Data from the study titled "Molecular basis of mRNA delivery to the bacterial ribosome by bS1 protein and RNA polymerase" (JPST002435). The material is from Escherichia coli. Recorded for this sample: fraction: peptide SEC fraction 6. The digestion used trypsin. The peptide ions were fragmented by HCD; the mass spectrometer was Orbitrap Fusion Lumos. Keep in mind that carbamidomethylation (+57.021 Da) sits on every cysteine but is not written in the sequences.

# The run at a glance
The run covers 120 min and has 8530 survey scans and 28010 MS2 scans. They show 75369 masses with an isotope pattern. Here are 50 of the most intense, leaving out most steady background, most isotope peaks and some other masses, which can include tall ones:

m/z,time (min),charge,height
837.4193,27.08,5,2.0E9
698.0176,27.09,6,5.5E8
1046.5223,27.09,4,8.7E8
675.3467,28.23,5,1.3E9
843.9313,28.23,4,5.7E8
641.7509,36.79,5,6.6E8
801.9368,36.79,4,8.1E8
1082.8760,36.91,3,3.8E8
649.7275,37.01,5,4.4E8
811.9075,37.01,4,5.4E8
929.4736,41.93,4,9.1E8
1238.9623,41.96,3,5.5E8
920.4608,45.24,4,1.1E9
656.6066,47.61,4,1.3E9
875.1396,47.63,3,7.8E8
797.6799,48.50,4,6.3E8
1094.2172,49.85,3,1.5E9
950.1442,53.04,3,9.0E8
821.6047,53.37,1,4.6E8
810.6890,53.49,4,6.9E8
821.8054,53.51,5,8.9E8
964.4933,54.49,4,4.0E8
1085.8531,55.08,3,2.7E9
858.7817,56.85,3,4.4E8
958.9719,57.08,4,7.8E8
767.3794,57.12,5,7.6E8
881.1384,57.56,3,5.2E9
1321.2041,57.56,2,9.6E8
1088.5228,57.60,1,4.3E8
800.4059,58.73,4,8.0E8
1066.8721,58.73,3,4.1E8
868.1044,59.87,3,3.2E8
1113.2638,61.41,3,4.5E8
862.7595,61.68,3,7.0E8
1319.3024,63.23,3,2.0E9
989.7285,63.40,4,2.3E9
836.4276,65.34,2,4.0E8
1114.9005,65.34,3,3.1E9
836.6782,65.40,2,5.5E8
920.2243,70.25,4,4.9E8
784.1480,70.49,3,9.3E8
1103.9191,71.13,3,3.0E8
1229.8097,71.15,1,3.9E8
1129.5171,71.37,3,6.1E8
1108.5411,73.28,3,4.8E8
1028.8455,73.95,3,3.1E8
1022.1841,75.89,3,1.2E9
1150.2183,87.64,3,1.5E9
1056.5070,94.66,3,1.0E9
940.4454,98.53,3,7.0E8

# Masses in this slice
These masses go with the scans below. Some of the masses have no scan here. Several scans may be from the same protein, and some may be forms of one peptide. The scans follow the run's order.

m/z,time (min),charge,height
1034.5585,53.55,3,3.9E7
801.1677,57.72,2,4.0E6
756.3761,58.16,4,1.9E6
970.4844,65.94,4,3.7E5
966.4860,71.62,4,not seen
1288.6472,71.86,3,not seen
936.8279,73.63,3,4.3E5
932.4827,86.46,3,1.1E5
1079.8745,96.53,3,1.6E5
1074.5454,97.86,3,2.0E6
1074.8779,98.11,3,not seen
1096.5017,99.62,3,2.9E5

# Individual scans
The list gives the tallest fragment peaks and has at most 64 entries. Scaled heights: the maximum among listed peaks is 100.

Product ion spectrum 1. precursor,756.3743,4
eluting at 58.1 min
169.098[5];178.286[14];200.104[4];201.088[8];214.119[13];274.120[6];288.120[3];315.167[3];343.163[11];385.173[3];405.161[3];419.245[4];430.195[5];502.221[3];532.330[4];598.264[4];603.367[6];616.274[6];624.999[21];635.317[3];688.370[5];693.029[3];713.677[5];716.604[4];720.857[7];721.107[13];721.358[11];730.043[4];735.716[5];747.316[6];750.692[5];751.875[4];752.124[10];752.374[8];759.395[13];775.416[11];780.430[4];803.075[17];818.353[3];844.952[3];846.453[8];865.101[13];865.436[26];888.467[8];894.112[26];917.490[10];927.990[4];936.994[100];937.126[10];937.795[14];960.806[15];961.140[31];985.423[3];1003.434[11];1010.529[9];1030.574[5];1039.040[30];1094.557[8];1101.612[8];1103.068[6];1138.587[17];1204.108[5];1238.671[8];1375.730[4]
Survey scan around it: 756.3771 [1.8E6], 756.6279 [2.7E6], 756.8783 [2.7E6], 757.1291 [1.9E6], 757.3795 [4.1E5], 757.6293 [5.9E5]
Top hit: AAAESWMAQGFPSEAIHHALAAGDALMLR (99%)
From: HTH-type transcriptional regulator MalT (malT, Q8X701)
Assigned peaks:
169.098[5] <?>;178.286[14] <?>;200.104[4] <internal-AQ>;201.088[8] <internal-AE>;214.119[13] <b3>;274.120[6] <internal-SW>;288.120[3] <internal-AES>;315.167[3] <a4>;343.163[11] <b4>;385.173[3] <internal-PSEA>;405.161[3] <internal-SWM>;419.245[4] <y3>;430.195[5] <b5>;502.221[3] <?>;532.330[4] <y4>;598.264[4] <b6-H2O>;603.367[6] <y5>;616.274[6] <b6>;624.999[21] <y18(3+)>;635.317[3] <internal-PSEAIH>;688.370[5] <y13(2+)>;693.029[3] <y20(3+)>;713.677[5] <?>;716.604[4] <?>;720.857[7] <y27(4+)>;721.107[13] <y27(4+) isotope>;721.358[11] <y27(4+) 2nd isotope>;730.043[4] <?>;735.716[5] <y21(3+)>;747.316[6] <b7>;750.692[5] <?>;751.875[4] <p-H2O(4+)>;752.124[10] <p-NH3(4+)>;752.374[8] <p-NH3(4+) isotope>;759.395[13] <y22(3+)>;775.416[11] <y7>;780.430[4] <y15(2+)>;803.075[17] <y23(3+)>;818.353[3] <b8>;844.952[3] <y16(2+)>;846.453[8] <y8>;865.101[13] <y24(3+)>;865.436[26] <y24(3+) isotope>;888.467[8] <y17(2+)>;894.112[26] <y25(3+)>;917.490[10] <y9>;927.990[4] <y18-H2O(2+)>;936.994[100] <y18(2+)>;937.126[10] <y26(3+)>;937.795[14] <?>;960.806[15] <y27(3+)>;961.140[31] <y27(3+) isotope>;985.423[3] <b10-H2O>;1003.434[11] <b10>;1010.529[9] <y19(2+)>;1030.574[5] <y10>;1039.040[30] <y20(2+)>;1094.557[8] <y21-NH3(2+)>;1101.612[8] <y11>;1103.068[6] <y21(2+)>;1138.587[17] <y22(2+)>;1204.108[5] <y23(2+)>;1238.671[8] <y12>;1375.730[4] <y13>

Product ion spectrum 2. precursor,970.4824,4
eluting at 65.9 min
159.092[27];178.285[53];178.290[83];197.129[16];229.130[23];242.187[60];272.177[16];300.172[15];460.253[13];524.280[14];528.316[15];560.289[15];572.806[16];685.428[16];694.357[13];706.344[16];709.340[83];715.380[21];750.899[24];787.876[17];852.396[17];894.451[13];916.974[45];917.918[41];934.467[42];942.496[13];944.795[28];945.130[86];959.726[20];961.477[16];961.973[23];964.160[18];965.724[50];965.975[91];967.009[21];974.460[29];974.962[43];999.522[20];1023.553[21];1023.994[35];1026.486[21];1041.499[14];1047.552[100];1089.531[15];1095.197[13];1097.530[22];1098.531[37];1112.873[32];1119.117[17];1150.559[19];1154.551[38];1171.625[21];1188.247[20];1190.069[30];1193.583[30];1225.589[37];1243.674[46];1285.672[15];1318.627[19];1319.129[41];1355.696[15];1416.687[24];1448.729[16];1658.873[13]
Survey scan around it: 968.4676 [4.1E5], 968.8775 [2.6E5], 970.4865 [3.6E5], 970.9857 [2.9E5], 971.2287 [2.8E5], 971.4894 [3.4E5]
Top hit: AVHPLTGEEIPVWAANFVLMEYGTGAVM(ox)AVPGHDQR (90%)
From: Leucine--tRNA ligase (leuS, P07813)
Assigned peaks:
159.092[27] <immonium W>;178.285[53] <?>;178.290[83] <?>;197.129[16] <internal-PV>;229.130[23] <?>;242.187[60] <?>;272.177[16] <?>;300.172[15] <?>;460.253[13] <?>;524.280[14] <b10(2+)>;528.316[15] <?>;560.289[15] <?>;572.806[16] <b11(2+)>;685.428[16] <?>;694.357[13] <?>;706.344[16] <y14(2+)>;709.340[83] <y6>;715.380[21] <b13(2+)>;750.899[24] <b14(2+)>;787.876[17] <y15(2+)>;852.396[17] <y16(2+)>;894.451[13] <?>;916.974[45] <b17(2+)>;917.918[41] <y17(2+)>;934.467[42] <b9>;942.496[13] <?>;944.795[28] <y26(3+)>;945.130[86] <y26(3+) isotope>;959.726[20] <?>;961.477[16] <?>;961.973[23] <?>;964.160[18] <?>;965.724[50] <?>;965.975[91] <p-H2O(4+)>;967.009[21] <?>;974.460[29] <y18(2+)>;974.962[43] <y18(2+) isotope>;999.522[20] <?>;1023.553[21] <?>;1023.994[35] <y19(2+)>;1026.486[21] <y9>;1041.499[14] <?>;1047.552[100] <b10>;1089.531[15] <?>;1095.197[13] <?>;1097.530[22] <y20(2+)>;1098.531[37] <?>;1112.873[32] <?>;1119.117[17] <?>;1150.559[19] <?>;1154.551[38] <y21(2+)>;1171.625[21] <?>;1188.247[20] <?>;1190.069[30] <y22(2+)>;1193.583[30] <y23-CH4SO(2+)>;1225.589[37] <y23(2+)>;1243.674[46] <b12>;1285.672[15] <?>;1318.627[19] <y24(2+)>;1319.129[41] <y24(2+) isotope>;1355.696[15] <?>;1416.687[24] <y26(2+)>;1448.729[16] <?>;1658.873[13] <?>

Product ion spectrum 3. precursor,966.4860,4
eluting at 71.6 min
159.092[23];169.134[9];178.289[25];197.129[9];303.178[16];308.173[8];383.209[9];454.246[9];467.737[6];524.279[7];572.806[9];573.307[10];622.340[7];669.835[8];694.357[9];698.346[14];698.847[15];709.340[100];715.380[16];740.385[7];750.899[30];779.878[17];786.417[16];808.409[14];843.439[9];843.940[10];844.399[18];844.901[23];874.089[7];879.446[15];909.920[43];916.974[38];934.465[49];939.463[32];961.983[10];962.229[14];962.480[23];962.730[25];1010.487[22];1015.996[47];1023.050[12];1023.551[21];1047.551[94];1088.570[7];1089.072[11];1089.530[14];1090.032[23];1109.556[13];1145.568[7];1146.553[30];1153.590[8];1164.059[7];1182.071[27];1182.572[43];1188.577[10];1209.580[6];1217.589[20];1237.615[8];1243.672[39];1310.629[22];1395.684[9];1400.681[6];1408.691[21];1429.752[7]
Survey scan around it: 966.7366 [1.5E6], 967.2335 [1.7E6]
Relative to scan 2, this peptide measures about 15.99 Da lighter. The peaks in common include scan 2's b10, b10(2+), b11(2+), b12, b13(2+), b14(2+), b17(2+) and y6. Moved by the same mass, divided by the ion's charge: that scan's y9 to 1010.487, y14(2+) to 698.346, y15(2+) to 779.878, y16(2+) to 844.399, y17(2+) to 909.920.
Top hit: AVHPLTGEEIPVWAANFVLMEYGTGAVMAVPGHDQR (99%)
From: Leucine--tRNA ligase (leuS, P07813)
Assigned peaks:
159.092[23] <immonium W>;169.134[9] <internal-PV-CO>;178.289[25] <?>;197.129[9] <internal-PV>;303.178[16] <y2>;308.173[8] <b3>;383.209[9] <internal-PVW>;454.246[9] <internal-PVWA>;467.737[6] <b9(2+)>;524.279[7] <b10(2+)>;572.806[9] <b11(2+)>;573.307[10] <b11(2+) isotope>;622.340[7] <b12(2+)>;669.835[8] <y13(2+)>;694.357[9] <?>;698.346[14] <y14(2+)>;698.847[15] <y14(2+) isotope>;709.340[100] <y6>;715.380[16] <b13(2+)>;740.385[7] <?>;750.899[30] <b14(2+)>;779.878[17] <y15(2+)>;786.417[16] <b15(2+)>;808.409[14] <y7>;843.439[9] <b16(2+)>;843.940[10] <b16(2+) isotope>;844.399[18] <y16(2+)>;844.901[23] <y16(2+) isotope>;874.089[7] <y24(3+)>;879.446[15] <y8>;909.920[43] <y17(2+)>;916.974[38] <b17(2+)>;934.465[49] <b9>;939.463[32] <y26(3+)>;961.983[10] <p-H2O(4+)>;962.229[14] <p-NH3(4+)>;962.480[23] <p-NH3(4+) isotope>;962.730[25] <p-NH3(4+) 2nd isotope>;1010.487[22] <y9>;1015.996[47] <y19(2+)>;1023.050[12] <b19(2+)>;1023.551[21] <b19(2+) isotope>;1047.551[94] <b10>;1088.570[7] <b20(2+)>;1089.072[11] <b20(2+) isotope>;1089.530[14] <y20(2+)>;1090.032[23] <y20(2+) isotope>;1109.556[13] <y10>;1145.568[7] <?>;1146.553[30] <y21(2+)>;1153.590[8] <?>;1164.059[7] <?>;1182.071[27] <y22(2+)>;1182.572[43] <y22(2+) isotope>;1188.577[10] <?>;1209.580[6] <?>;1217.589[20] <y23(2+)>;1237.615[8] <y12>;1243.672[39] <b12>;1310.629[22] <y24(2+)>;1395.684[9] <y14>;1400.681[6] <?>;1408.691[21] <y26(2+)>;1429.752[7] <b13>

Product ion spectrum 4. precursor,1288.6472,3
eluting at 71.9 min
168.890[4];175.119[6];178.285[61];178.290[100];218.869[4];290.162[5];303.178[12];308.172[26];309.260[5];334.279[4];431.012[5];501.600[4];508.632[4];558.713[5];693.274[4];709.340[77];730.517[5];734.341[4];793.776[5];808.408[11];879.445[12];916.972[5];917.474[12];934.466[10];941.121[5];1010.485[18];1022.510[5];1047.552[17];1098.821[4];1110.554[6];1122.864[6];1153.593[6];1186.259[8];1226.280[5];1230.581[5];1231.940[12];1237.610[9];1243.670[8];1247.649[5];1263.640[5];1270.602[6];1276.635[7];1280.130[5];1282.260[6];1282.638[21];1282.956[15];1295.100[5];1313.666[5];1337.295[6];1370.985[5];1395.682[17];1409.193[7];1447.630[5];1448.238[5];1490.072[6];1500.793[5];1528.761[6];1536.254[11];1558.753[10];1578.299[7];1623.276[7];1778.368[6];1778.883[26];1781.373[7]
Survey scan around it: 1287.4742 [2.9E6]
Top hit: AVHPLTGEEIPVWAANFVLMEYGTGAVMAVPGHDQR isolated at M+1 (35%); alternatively AVHPLTGEEIPVWAAN(deam)FVLMEYGTGAVMAVPGHDQR (35%); alternatively other (30%)
From: Leucine--tRNA ligase (leuS, P07813), if the peptide is right
Assigned peaks under the best match:
168.890[4] <?>;175.119[6] <y1>;178.285[61] <?>;178.290[100] <?>;218.869[4] <?>;290.162[5] <b3-H2O>;303.178[12] <y2>;308.172[26] <b3>;309.260[5] <?>;334.279[4] <?>;431.012[5] <?>;501.600[4] <?>;508.632[4] <?>;558.713[5] <?>;693.274[4] <?>;709.340[77] <y6>;730.517[5] <?>;734.341[4] <?>;793.776[5] <?>;808.408[11] <y7>;879.445[12] <y8>;916.972[5] <b17(2+)>;917.474[12] <b17(2+) isotope>;934.466[10] <b9>;941.121[5] <?>;1010.485[18] <y9>;1022.510[5] <?>;1047.552[17] <b10>;1098.821[4] <?>;1110.554[6] <?>;1122.864[6] <?>;1153.593[6] <?>;1186.259[8] <?>;1226.280[5] <?>;1230.581[5] <?>;1231.940[12] <?>;1237.610[9] <y12>;1243.670[8] <b12>;1247.649[5] <?>;1263.640[5] <?>;1270.602[6] <?>;1276.635[7] <?>;1280.130[5] <?>;1282.260[6] <?>;1282.638[21] <p-NH3(3+)>;1282.956[15] <?>;1295.100[5] <?>;1313.666[5] <b24(2+)>;1337.295[6] <?>;1370.985[5] <?>;1395.682[17] <y14>;1409.193[7] <?>;1447.630[5] <?>;1448.238[5] <?>;1490.072[6] <?>;1500.793[5] <b14>;1528.761[6] <?>;1536.254[11] <?>;1558.753[10] <y15>;1578.299[7] <?>;1623.276[7] <?>;1778.368[6] <y33(2+)>;1778.883[26] <y33(2+) isotope>;1781.373[7] <?>

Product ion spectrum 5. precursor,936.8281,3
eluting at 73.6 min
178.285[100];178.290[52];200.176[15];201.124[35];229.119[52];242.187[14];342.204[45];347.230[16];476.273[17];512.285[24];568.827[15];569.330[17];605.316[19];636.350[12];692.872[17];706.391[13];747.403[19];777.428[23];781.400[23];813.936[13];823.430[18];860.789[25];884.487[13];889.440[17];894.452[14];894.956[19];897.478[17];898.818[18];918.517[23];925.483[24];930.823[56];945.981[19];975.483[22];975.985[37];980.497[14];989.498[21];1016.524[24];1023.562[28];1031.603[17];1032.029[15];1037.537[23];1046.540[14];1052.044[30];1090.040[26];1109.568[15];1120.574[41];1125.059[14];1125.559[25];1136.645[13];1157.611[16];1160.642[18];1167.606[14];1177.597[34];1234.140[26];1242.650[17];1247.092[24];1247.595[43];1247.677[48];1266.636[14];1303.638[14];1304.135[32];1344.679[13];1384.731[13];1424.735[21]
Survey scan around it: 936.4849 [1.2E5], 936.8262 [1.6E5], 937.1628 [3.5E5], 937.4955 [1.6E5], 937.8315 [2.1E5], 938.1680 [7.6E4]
Top hit: DILLNHAWSLFNHSELSLLEESLK (99%)
From: HTH-type transcriptional regulator MalT (malT, Q8X701)
Assigned peaks:
178.285[100] <?>;178.290[52] <?>;200.176[15] <?>;201.124[35] <a2>;229.119[52] <b2>;242.187[14] <y2-H2O>;342.204[45] <b3>;347.230[16] <y3>;476.273[17] <y4>;512.285[24] <?>;568.827[15] <?>;569.330[17] <b5>;605.316[19] <y5>;636.350[12] <?>;692.872[17] <y12(2+)>;706.391[13] <b6>;747.403[19] <?>;777.428[23] <b7>;781.400[23] <b13(2+)>;813.936[13] <?>;823.430[18] <y14(2+)>;860.789[25] <y22(3+)>;884.487[13] <?>;889.440[17] <b15(2+)>;894.452[14] <?>;894.956[19] <?>;897.478[17] <?>;898.818[18] <?>;918.517[23] <y8>;925.483[24] <?>;930.823[56] <p-H2O(3+)>;945.981[19] <b16(2+)>;975.483[22] <?>;975.985[37] <?>;980.497[14] <b17-H2O(2+)>;989.498[21] <b17(2+)>;1016.524[24] <y17(2+)>;1023.562[28] <?>;1031.603[17] <y9>;1032.029[15] <?>;1037.537[23] <?>;1046.540[14] <?>;1052.044[30] <y18(2+)>;1090.040[26] <?>;1109.568[15] <?>;1120.574[41] <y19(2+)>;1125.059[14] <?>;1125.559[25] <?>;1136.645[13] <?>;1157.611[16] <?>;1160.642[18] <y10>;1167.606[14] <?>;1177.597[34] <y20(2+)>;1234.140[26] <y21(2+)>;1242.650[17] <?>;1247.092[24] <?>;1247.595[43] <?>;1247.677[48] <y11>;1266.636[14] <b22-NH3(2+)>;1303.638[14] <?>;1304.135[32] <?>;1344.679[13] <?>;1384.731[13] <y12>;1424.735[21] <b12>

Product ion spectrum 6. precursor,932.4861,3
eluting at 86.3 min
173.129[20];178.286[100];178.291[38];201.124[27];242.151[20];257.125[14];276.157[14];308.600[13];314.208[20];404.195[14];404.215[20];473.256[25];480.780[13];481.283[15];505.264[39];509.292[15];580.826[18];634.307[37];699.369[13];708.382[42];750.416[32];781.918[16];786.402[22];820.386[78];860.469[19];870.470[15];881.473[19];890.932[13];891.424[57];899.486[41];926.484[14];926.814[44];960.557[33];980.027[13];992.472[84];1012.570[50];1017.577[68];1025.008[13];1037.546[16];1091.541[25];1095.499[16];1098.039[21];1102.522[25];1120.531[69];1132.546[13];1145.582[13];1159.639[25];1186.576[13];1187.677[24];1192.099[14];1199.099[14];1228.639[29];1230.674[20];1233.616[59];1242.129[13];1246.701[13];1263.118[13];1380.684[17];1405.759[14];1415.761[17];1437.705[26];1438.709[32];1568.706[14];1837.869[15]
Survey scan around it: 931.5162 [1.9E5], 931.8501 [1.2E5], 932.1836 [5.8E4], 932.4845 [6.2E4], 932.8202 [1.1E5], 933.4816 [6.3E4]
Top hit: SLIQQSEILFAQGFLQTAWETQEK (99%)
From: HTH-type transcriptional regulator MalT (malT, Q8X701)
Assigned peaks:
173.129[20] <a2>;178.286[100] <?>;178.291[38] <?>;201.124[27] <b2>;242.151[20] <internal-IQ>;257.125[14] <internal-QQ>;276.157[14] <y2>;308.600[13] <?>;314.208[20] <b3>;404.195[14] <internal-FAQG>;404.215[20] <y3>;473.256[25] <?>;480.780[13] <?>;481.283[15] <?>;505.264[39] <y4>;509.292[15] <?>;580.826[18] <?>;634.307[37] <y5>;699.369[13] <?>;708.382[42] <?>;750.416[32] <?>;781.918[16] <?>;786.402[22] <b7>;820.386[78] <y6>;860.469[19] <?>;870.470[15] <?>;881.473[19] <b8-H2O>;890.932[13] <?>;891.424[57] <y7>;899.486[41] <b8>;926.484[14] <p-H2O(3+)>;926.814[44] <p-NH3(3+)>;960.557[33] <?>;980.027[13] <?>;992.472[84] <y8>;1012.570[50] <b9>;1017.577[68] <?>;1025.008[13] <?>;1037.546[16] <?>;1091.541[25] <?>;1095.499[16] <?>;1098.039[21] <?>;1102.522[25] <y9-H2O>;1120.531[69] <y9>;1132.546[13] <?>;1145.582[13] <?>;1159.639[25] <b10>;1186.576[13] <?>;1187.677[24] <?>;1192.099[14] <?>;1199.099[14] <?>;1228.639[29] <?>;1230.674[20] <b11>;1233.616[59] <y10>;1242.129[13] <?>;1246.701[13] <?>;1263.118[13] <?>;1380.684[17] <y11>;1405.759[14] <?>;1415.761[17] <b13>;1437.705[26] <y12>;1438.709[32] <y12 isotope>;1568.706[14] <?>;1837.869[15] <?>

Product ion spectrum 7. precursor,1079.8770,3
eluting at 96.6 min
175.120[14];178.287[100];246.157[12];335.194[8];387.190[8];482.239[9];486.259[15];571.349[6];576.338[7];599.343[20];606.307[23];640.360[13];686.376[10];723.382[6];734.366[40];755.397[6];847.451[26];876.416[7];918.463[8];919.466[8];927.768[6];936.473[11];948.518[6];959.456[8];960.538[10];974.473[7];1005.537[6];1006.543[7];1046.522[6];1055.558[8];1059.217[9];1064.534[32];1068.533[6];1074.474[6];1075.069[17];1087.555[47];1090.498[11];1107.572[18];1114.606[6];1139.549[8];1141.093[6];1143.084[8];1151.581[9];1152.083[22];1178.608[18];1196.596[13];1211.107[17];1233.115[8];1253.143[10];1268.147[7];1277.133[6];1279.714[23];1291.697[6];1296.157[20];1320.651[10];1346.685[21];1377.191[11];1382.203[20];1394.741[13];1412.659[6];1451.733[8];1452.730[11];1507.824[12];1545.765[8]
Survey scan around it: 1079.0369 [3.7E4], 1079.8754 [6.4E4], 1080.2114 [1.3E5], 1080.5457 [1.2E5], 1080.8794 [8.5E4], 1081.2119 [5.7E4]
Top hit: SGIEVLSSYQPQQQLQCLAM(ox)LIQCSLAR (99%)
From: HTH-type transcriptional regulator MalT (malT, Q8X701)
Assigned peaks:
175.120[14] <y1>;178.287[100] <?>;246.157[12] <y2>;335.194[8] <?>;387.190[8] <b4>;482.239[9] <internal-QPQQ>;486.259[15] <b5>;571.349[6] <a6>;576.338[7] <?>;599.343[20] <b6>;606.307[23] <y5>;640.360[13] <?>;686.376[10] <b7>;723.382[6] <internal-PQQQLQ>;734.366[40] <y6>;755.397[6] <b8-H2O>;847.451[26] <y7>;876.416[7] <?>;918.463[8] <b9-H2O>;919.466[8] <b9-H2O isotope>;927.768[6] <?>;936.473[11] <b9>;948.518[6] <?>;959.456[8] <?>;960.538[10] <y8>;974.473[7] <?>;1005.537[6] <?>;1006.543[7] <?>;1046.522[6] <b10-H2O>;1055.558[8] <y18-CH4SO(2+)>;1059.217[9] <?>;1064.534[32] <b10>;1068.533[6] <?>;1074.474[6] <?>;1075.069[17] <?>;1087.555[47] <y18(2+)>;1090.498[11] <?>;1107.572[18] <y9>;1114.606[6] <y10-CH4SO>;1139.549[8] <?>;1141.093[6] <?>;1143.084[8] <?>;1151.581[9] <y19(2+)>;1152.083[22] <y19(2+) isotope>;1178.608[18] <y10>;1196.596[13] <?>;1211.107[17] <?>;1233.115[8] <y20(2+)>;1253.143[10] <?>;1268.147[7] <?>;1277.133[6] <?>;1279.714[23] <?>;1291.697[6] <y11>;1296.157[20] <?>;1320.651[10] <?>;1346.685[21] <?>;1377.191[11] <?>;1382.203[20] <?>;1394.741[13] <?>;1412.659[6] <?>;1451.733[8] <y12>;1452.730[11] <y12 isotope>;1507.824[12] <?>;1545.765[8] <b14>

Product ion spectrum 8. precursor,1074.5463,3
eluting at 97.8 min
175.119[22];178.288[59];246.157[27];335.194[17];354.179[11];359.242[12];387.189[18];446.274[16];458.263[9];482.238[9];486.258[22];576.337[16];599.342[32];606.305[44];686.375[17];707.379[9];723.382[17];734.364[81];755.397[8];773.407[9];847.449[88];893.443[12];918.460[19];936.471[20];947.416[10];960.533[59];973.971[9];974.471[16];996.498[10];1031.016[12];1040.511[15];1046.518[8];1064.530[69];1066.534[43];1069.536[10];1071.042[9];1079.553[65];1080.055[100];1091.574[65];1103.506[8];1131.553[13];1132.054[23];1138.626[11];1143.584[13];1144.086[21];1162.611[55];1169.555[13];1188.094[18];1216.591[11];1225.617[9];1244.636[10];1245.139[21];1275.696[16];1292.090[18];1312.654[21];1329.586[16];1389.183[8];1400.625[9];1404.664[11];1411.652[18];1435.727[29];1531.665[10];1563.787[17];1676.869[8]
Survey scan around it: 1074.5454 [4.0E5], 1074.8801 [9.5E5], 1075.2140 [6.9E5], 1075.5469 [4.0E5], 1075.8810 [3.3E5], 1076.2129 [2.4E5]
Against scan 7, the neutral mass is about 15.99 Da lighter. The peaks in common include scan 7's b9, b10, y1, y2, y5, y6, y7 and y8. Shifted by that mass, divided by the ion's charge: that scan's y9 to 1091.574, y10 to 1162.611, y11 to 1275.696, y12 to 1435.727, y18(2+) to 1079.553.
Top hit: SGIEVLSSYQPQQQLQCLAMLIQCSLAR (99%)
From: HTH-type transcriptional regulator MalT (malT, Q8X701)
Assigned peaks:
175.119[22] <y1>;178.288[59] <?>;246.157[27] <y2>;335.194[17] <?>;354.179[11] <internal-QPQ>;359.242[12] <y3>;387.189[18] <b4>;446.274[16] <y4>;458.263[9] <a5>;482.238[9] <internal-QPQQ>;486.258[22] <b5>;576.337[16] <?>;599.342[32] <b6>;606.305[44] <y5>;686.375[17] <b7>;707.379[9] <?>;723.382[17] <internal-PQQQLQ>;734.364[81] <y6>;755.397[8] <b8-H2O>;773.407[9] <b8>;847.449[88] <y7>;893.443[12] <?>;918.460[19] <b9-H2O>;936.471[20] <b9>;947.416[10] <?>;960.533[59] <y8>;973.971[9] <?>;974.471[16] <?>;996.498[10] <?>;1031.016[12] <?>;1040.511[15] <?>;1046.518[8] <b10-H2O>;1064.530[69] <b10>;1066.534[43] <?>;1069.536[10] <?>;1071.042[9] <y18-NH3(2+)>;1079.553[65] <y18(2+)>;1080.055[100] <y18(2+) isotope>;1091.574[65] <y9>;1103.506[8] <?>;1131.553[13] <?>;1132.054[23] <?>;1138.626[11] <?>;1143.584[13] <y19(2+)>;1144.086[21] <y19(2+) isotope>;1162.611[55] <y10>;1169.555[13] <?>;1188.094[18] <?>;1216.591[11] <?>;1225.617[9] <?>;1244.636[10] <?>;1245.139[21] <?>;1275.696[16] <y11>;1292.090[18] <?>;1312.654[21] <?>;1329.586[16] <?>;1389.183[8] <?>;1400.625[9] <?>;1404.664[11] <?>;1411.652[18] <?>;1435.727[29] <y12>;1531.665[10] <?>;1563.787[17] <y13>;1676.869[8] <y14>

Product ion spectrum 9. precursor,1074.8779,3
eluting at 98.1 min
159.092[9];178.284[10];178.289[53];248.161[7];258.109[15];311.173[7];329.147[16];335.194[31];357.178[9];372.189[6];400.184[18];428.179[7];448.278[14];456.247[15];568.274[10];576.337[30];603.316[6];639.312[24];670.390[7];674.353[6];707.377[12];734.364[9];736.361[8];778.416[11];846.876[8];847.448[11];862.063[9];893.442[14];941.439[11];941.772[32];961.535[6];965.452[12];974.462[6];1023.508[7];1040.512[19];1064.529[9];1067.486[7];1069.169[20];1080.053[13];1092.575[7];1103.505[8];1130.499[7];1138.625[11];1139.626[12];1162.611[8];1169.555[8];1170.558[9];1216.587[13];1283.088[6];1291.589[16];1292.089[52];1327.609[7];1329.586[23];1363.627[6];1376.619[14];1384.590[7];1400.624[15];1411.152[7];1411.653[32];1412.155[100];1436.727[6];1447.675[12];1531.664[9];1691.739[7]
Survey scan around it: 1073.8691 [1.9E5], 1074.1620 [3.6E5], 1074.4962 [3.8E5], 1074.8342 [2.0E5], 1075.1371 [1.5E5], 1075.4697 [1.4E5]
Top hit: SGIEVLSSYQPQQQ(deam)LQCLAMLIQCSLAR (15%); alternatively SGIEVLSSYQPQQQLQ(deam)CLAMLIQCSLAR (15%); alternatively SGIEVLSSYQPQQ(deam)QLQCLAMLIQCSLAR (15%); alternatively SGIEVLSSYQPQ(deam)QQLQCLAMLIQCSLAR (10%); alternatively other (45%)
From: HTH-type transcriptional regulator MalT (malT, Q8X701), if the peptide is right
Assigned peaks under the best match:
159.092[9] <?>;178.284[10] <?>;178.289[53] <?>;248.161[7] <?>;258.109[15] <?>;311.173[7] <?>;329.147[16] <?>;335.194[31] <?>;357.178[9] <?>;372.189[6] <?>;400.184[18] <?>;428.179[7] <?>;448.278[14] <?>;456.247[15] <?>;568.274[10] <?>;576.337[30] <?>;603.316[6] <?>;639.312[24] <?>;670.390[7] <?>;674.353[6] <?>;707.377[12] <?>;734.364[9] <y6>;736.361[8] <?>;778.416[11] <?>;846.876[8] <?>;847.448[11] <y7>;862.063[9] <?>;893.442[14] <?>;941.439[11] <?>;941.772[32] <?>;961.535[6] <?>;965.452[12] <?>;974.462[6] <?>;1023.508[7] <?>;1040.512[19] <?>;1064.529[9] <b10>;1067.486[7] <?>;1069.169[20] <?>;1080.053[13] <y18(2+)>;1092.575[7] <?>;1103.505[8] <?>;1130.499[7] <?>;1138.625[11] <?>;1139.626[12] <?>;1162.611[8] <y10>;1169.555[8] <?>;1170.558[9] <?>;1216.587[13] <?>;1283.088[6] <?>;1291.589[16] <?>;1292.089[52] <?>;1327.609[7] <?>;1329.586[23] <?>;1363.627[6] <?>;1376.619[14] <?>;1384.590[7] <?>;1400.624[15] <?>;1411.152[7] <?>;1411.653[32] <?>;1412.155[100] <?>;1436.727[6] <?>;1447.675[12] <?>;1531.664[9] <?>;1691.739[7] <?>

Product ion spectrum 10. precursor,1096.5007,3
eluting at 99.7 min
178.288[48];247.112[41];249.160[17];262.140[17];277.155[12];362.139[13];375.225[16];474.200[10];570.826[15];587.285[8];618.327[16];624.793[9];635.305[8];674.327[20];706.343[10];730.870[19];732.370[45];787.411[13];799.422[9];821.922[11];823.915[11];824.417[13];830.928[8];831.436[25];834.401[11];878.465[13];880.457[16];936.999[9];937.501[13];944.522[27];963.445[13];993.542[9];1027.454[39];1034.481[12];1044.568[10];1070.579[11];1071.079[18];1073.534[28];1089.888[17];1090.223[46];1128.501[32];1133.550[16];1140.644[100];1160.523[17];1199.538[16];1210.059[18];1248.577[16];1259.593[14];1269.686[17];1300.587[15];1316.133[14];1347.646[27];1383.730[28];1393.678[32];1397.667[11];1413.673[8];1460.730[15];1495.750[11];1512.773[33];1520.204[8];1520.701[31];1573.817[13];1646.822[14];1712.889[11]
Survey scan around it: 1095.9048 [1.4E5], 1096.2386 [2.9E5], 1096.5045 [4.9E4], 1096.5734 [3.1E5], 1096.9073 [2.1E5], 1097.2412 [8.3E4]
Top hit: MNM(ox)AFYGKWFACLWLATSCVQAASTDNK (55%); alternatively other (45%)
From: Uncharacterized protein TP-0789 domain-containing protein (Z1555, Q8XAK5), if the peptide is right
Assigned peaks:
178.288[48] <?>;247.112[41] <?>;249.160[17] <?>;262.140[17] <?>;277.155[12] <?>;362.139[13] <?>;375.225[16] <?>;474.200[10] <?>;570.826[15] <?>;587.285[8] <?>;618.327[16] <?>;624.793[9] <?>;635.305[8] <y6>;674.327[20] <?>;706.343[10] <y7>;730.870[19] <?>;732.370[45] <?>;787.411[13] <?>;799.422[9] <?>;821.922[11] <?>;823.915[11] <?>;824.417[13] <?>;830.928[8] <?>;831.436[25] <?>;834.401[11] <y8>;878.465[13] <?>;880.457[16] <?>;936.999[9] <?>;937.501[13] <?>;944.522[27] <?>;963.445[13] <?>;993.542[9] <?>;1027.454[39] <?>;1034.481[12] <?>;1044.568[10] <?>;1070.579[11] <?>;1071.079[18] <?>;1073.534[28] <?>;1089.888[17] <?>;1090.223[46] <?>;1128.501[32] <?>;1133.550[16] <?>;1140.644[100] <?>;1160.523[17] <?>;1199.538[16] <?>;1210.059[18] <?>;1248.577[16] <y22-H2O(2+)>;1259.593[14] <?>;1269.686[17] <?>;1300.587[15] <?>;1316.133[14] <?>;1347.646[27] <?>;1383.730[28] <?>;1393.678[32] <?>;1397.667[11] <?>;1413.673[8] <?>;1460.730[15] <?>;1495.750[11] <?>;1512.773[33] <?>;1520.204[8] <?>;1520.701[31] <?>;1573.817[13] <?>;1646.822[14] <?>;1712.889[11] <?>
Looks chimeric with: YIEASAAQEAVDVLLSLENEPVLVNGWIDK [z=3] - y2 262.140, b2 277.155, y3 375.225, y5 618.327, y6 732.370, y7 831.436, y8 944.522, b9 963.445, b10 1034.481, b11 1133.550, y10 1140.644, y11 1269.686, b13 1347.646, y12 1383.730, b14 1460.730, y13 1512.773, b15 1573.817, y15 1712.889

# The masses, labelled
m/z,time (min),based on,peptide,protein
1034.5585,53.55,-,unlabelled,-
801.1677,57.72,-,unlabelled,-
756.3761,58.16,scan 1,AAAESWMAQGFPSEAIHHALAAGDALMLR,malT
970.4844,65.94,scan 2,AVHPLTGEEIPVWAANFVLMEYGTGAVM(ox)AVPGHDQR,leuS
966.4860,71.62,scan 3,AVHPLTGEEIPVWAANFVLMEYGTGAVMAVPGHDQR,leuS
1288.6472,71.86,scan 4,AVHPLTGEEIPVWAANFVLMEYGTGAVMAVPGHDQR isolated at M+1 (only a guess),"leuS, if the peptide is right"
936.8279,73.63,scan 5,DILLNHAWSLFNHSELSLLEESLK,malT
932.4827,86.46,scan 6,SLIQQSEILFAQGFLQTAWETQEK,malT
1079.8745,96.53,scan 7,SGIEVLSSYQPQQQLQCLAM(ox)LIQCSLAR,malT
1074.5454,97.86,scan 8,SGIEVLSSYQPQQQLQCLAMLIQCSLAR,malT
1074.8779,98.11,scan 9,SGIEVLSSYQPQQQ(deam)LQCLAMLIQCSLAR (only a guess),"malT, if the peptide is right"
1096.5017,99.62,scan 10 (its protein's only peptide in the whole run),MNM(ox)AFYGKWFACLWLATSCVQAASTDNK (uncertain),"Uncharacterized protein TP-0789 domain-containing protein (Q8XAK5), if the peptide is right (rests on one peptide)"

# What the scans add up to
- Scans 1, 5, 6, 7 and 8: 4 peptides of HTH-type transcriptional regulator MalT (malT, Q8X701). These scans cover residues 346-398, 530-553 and 595-622 of its 901 residues. Scan 9 may belong here too.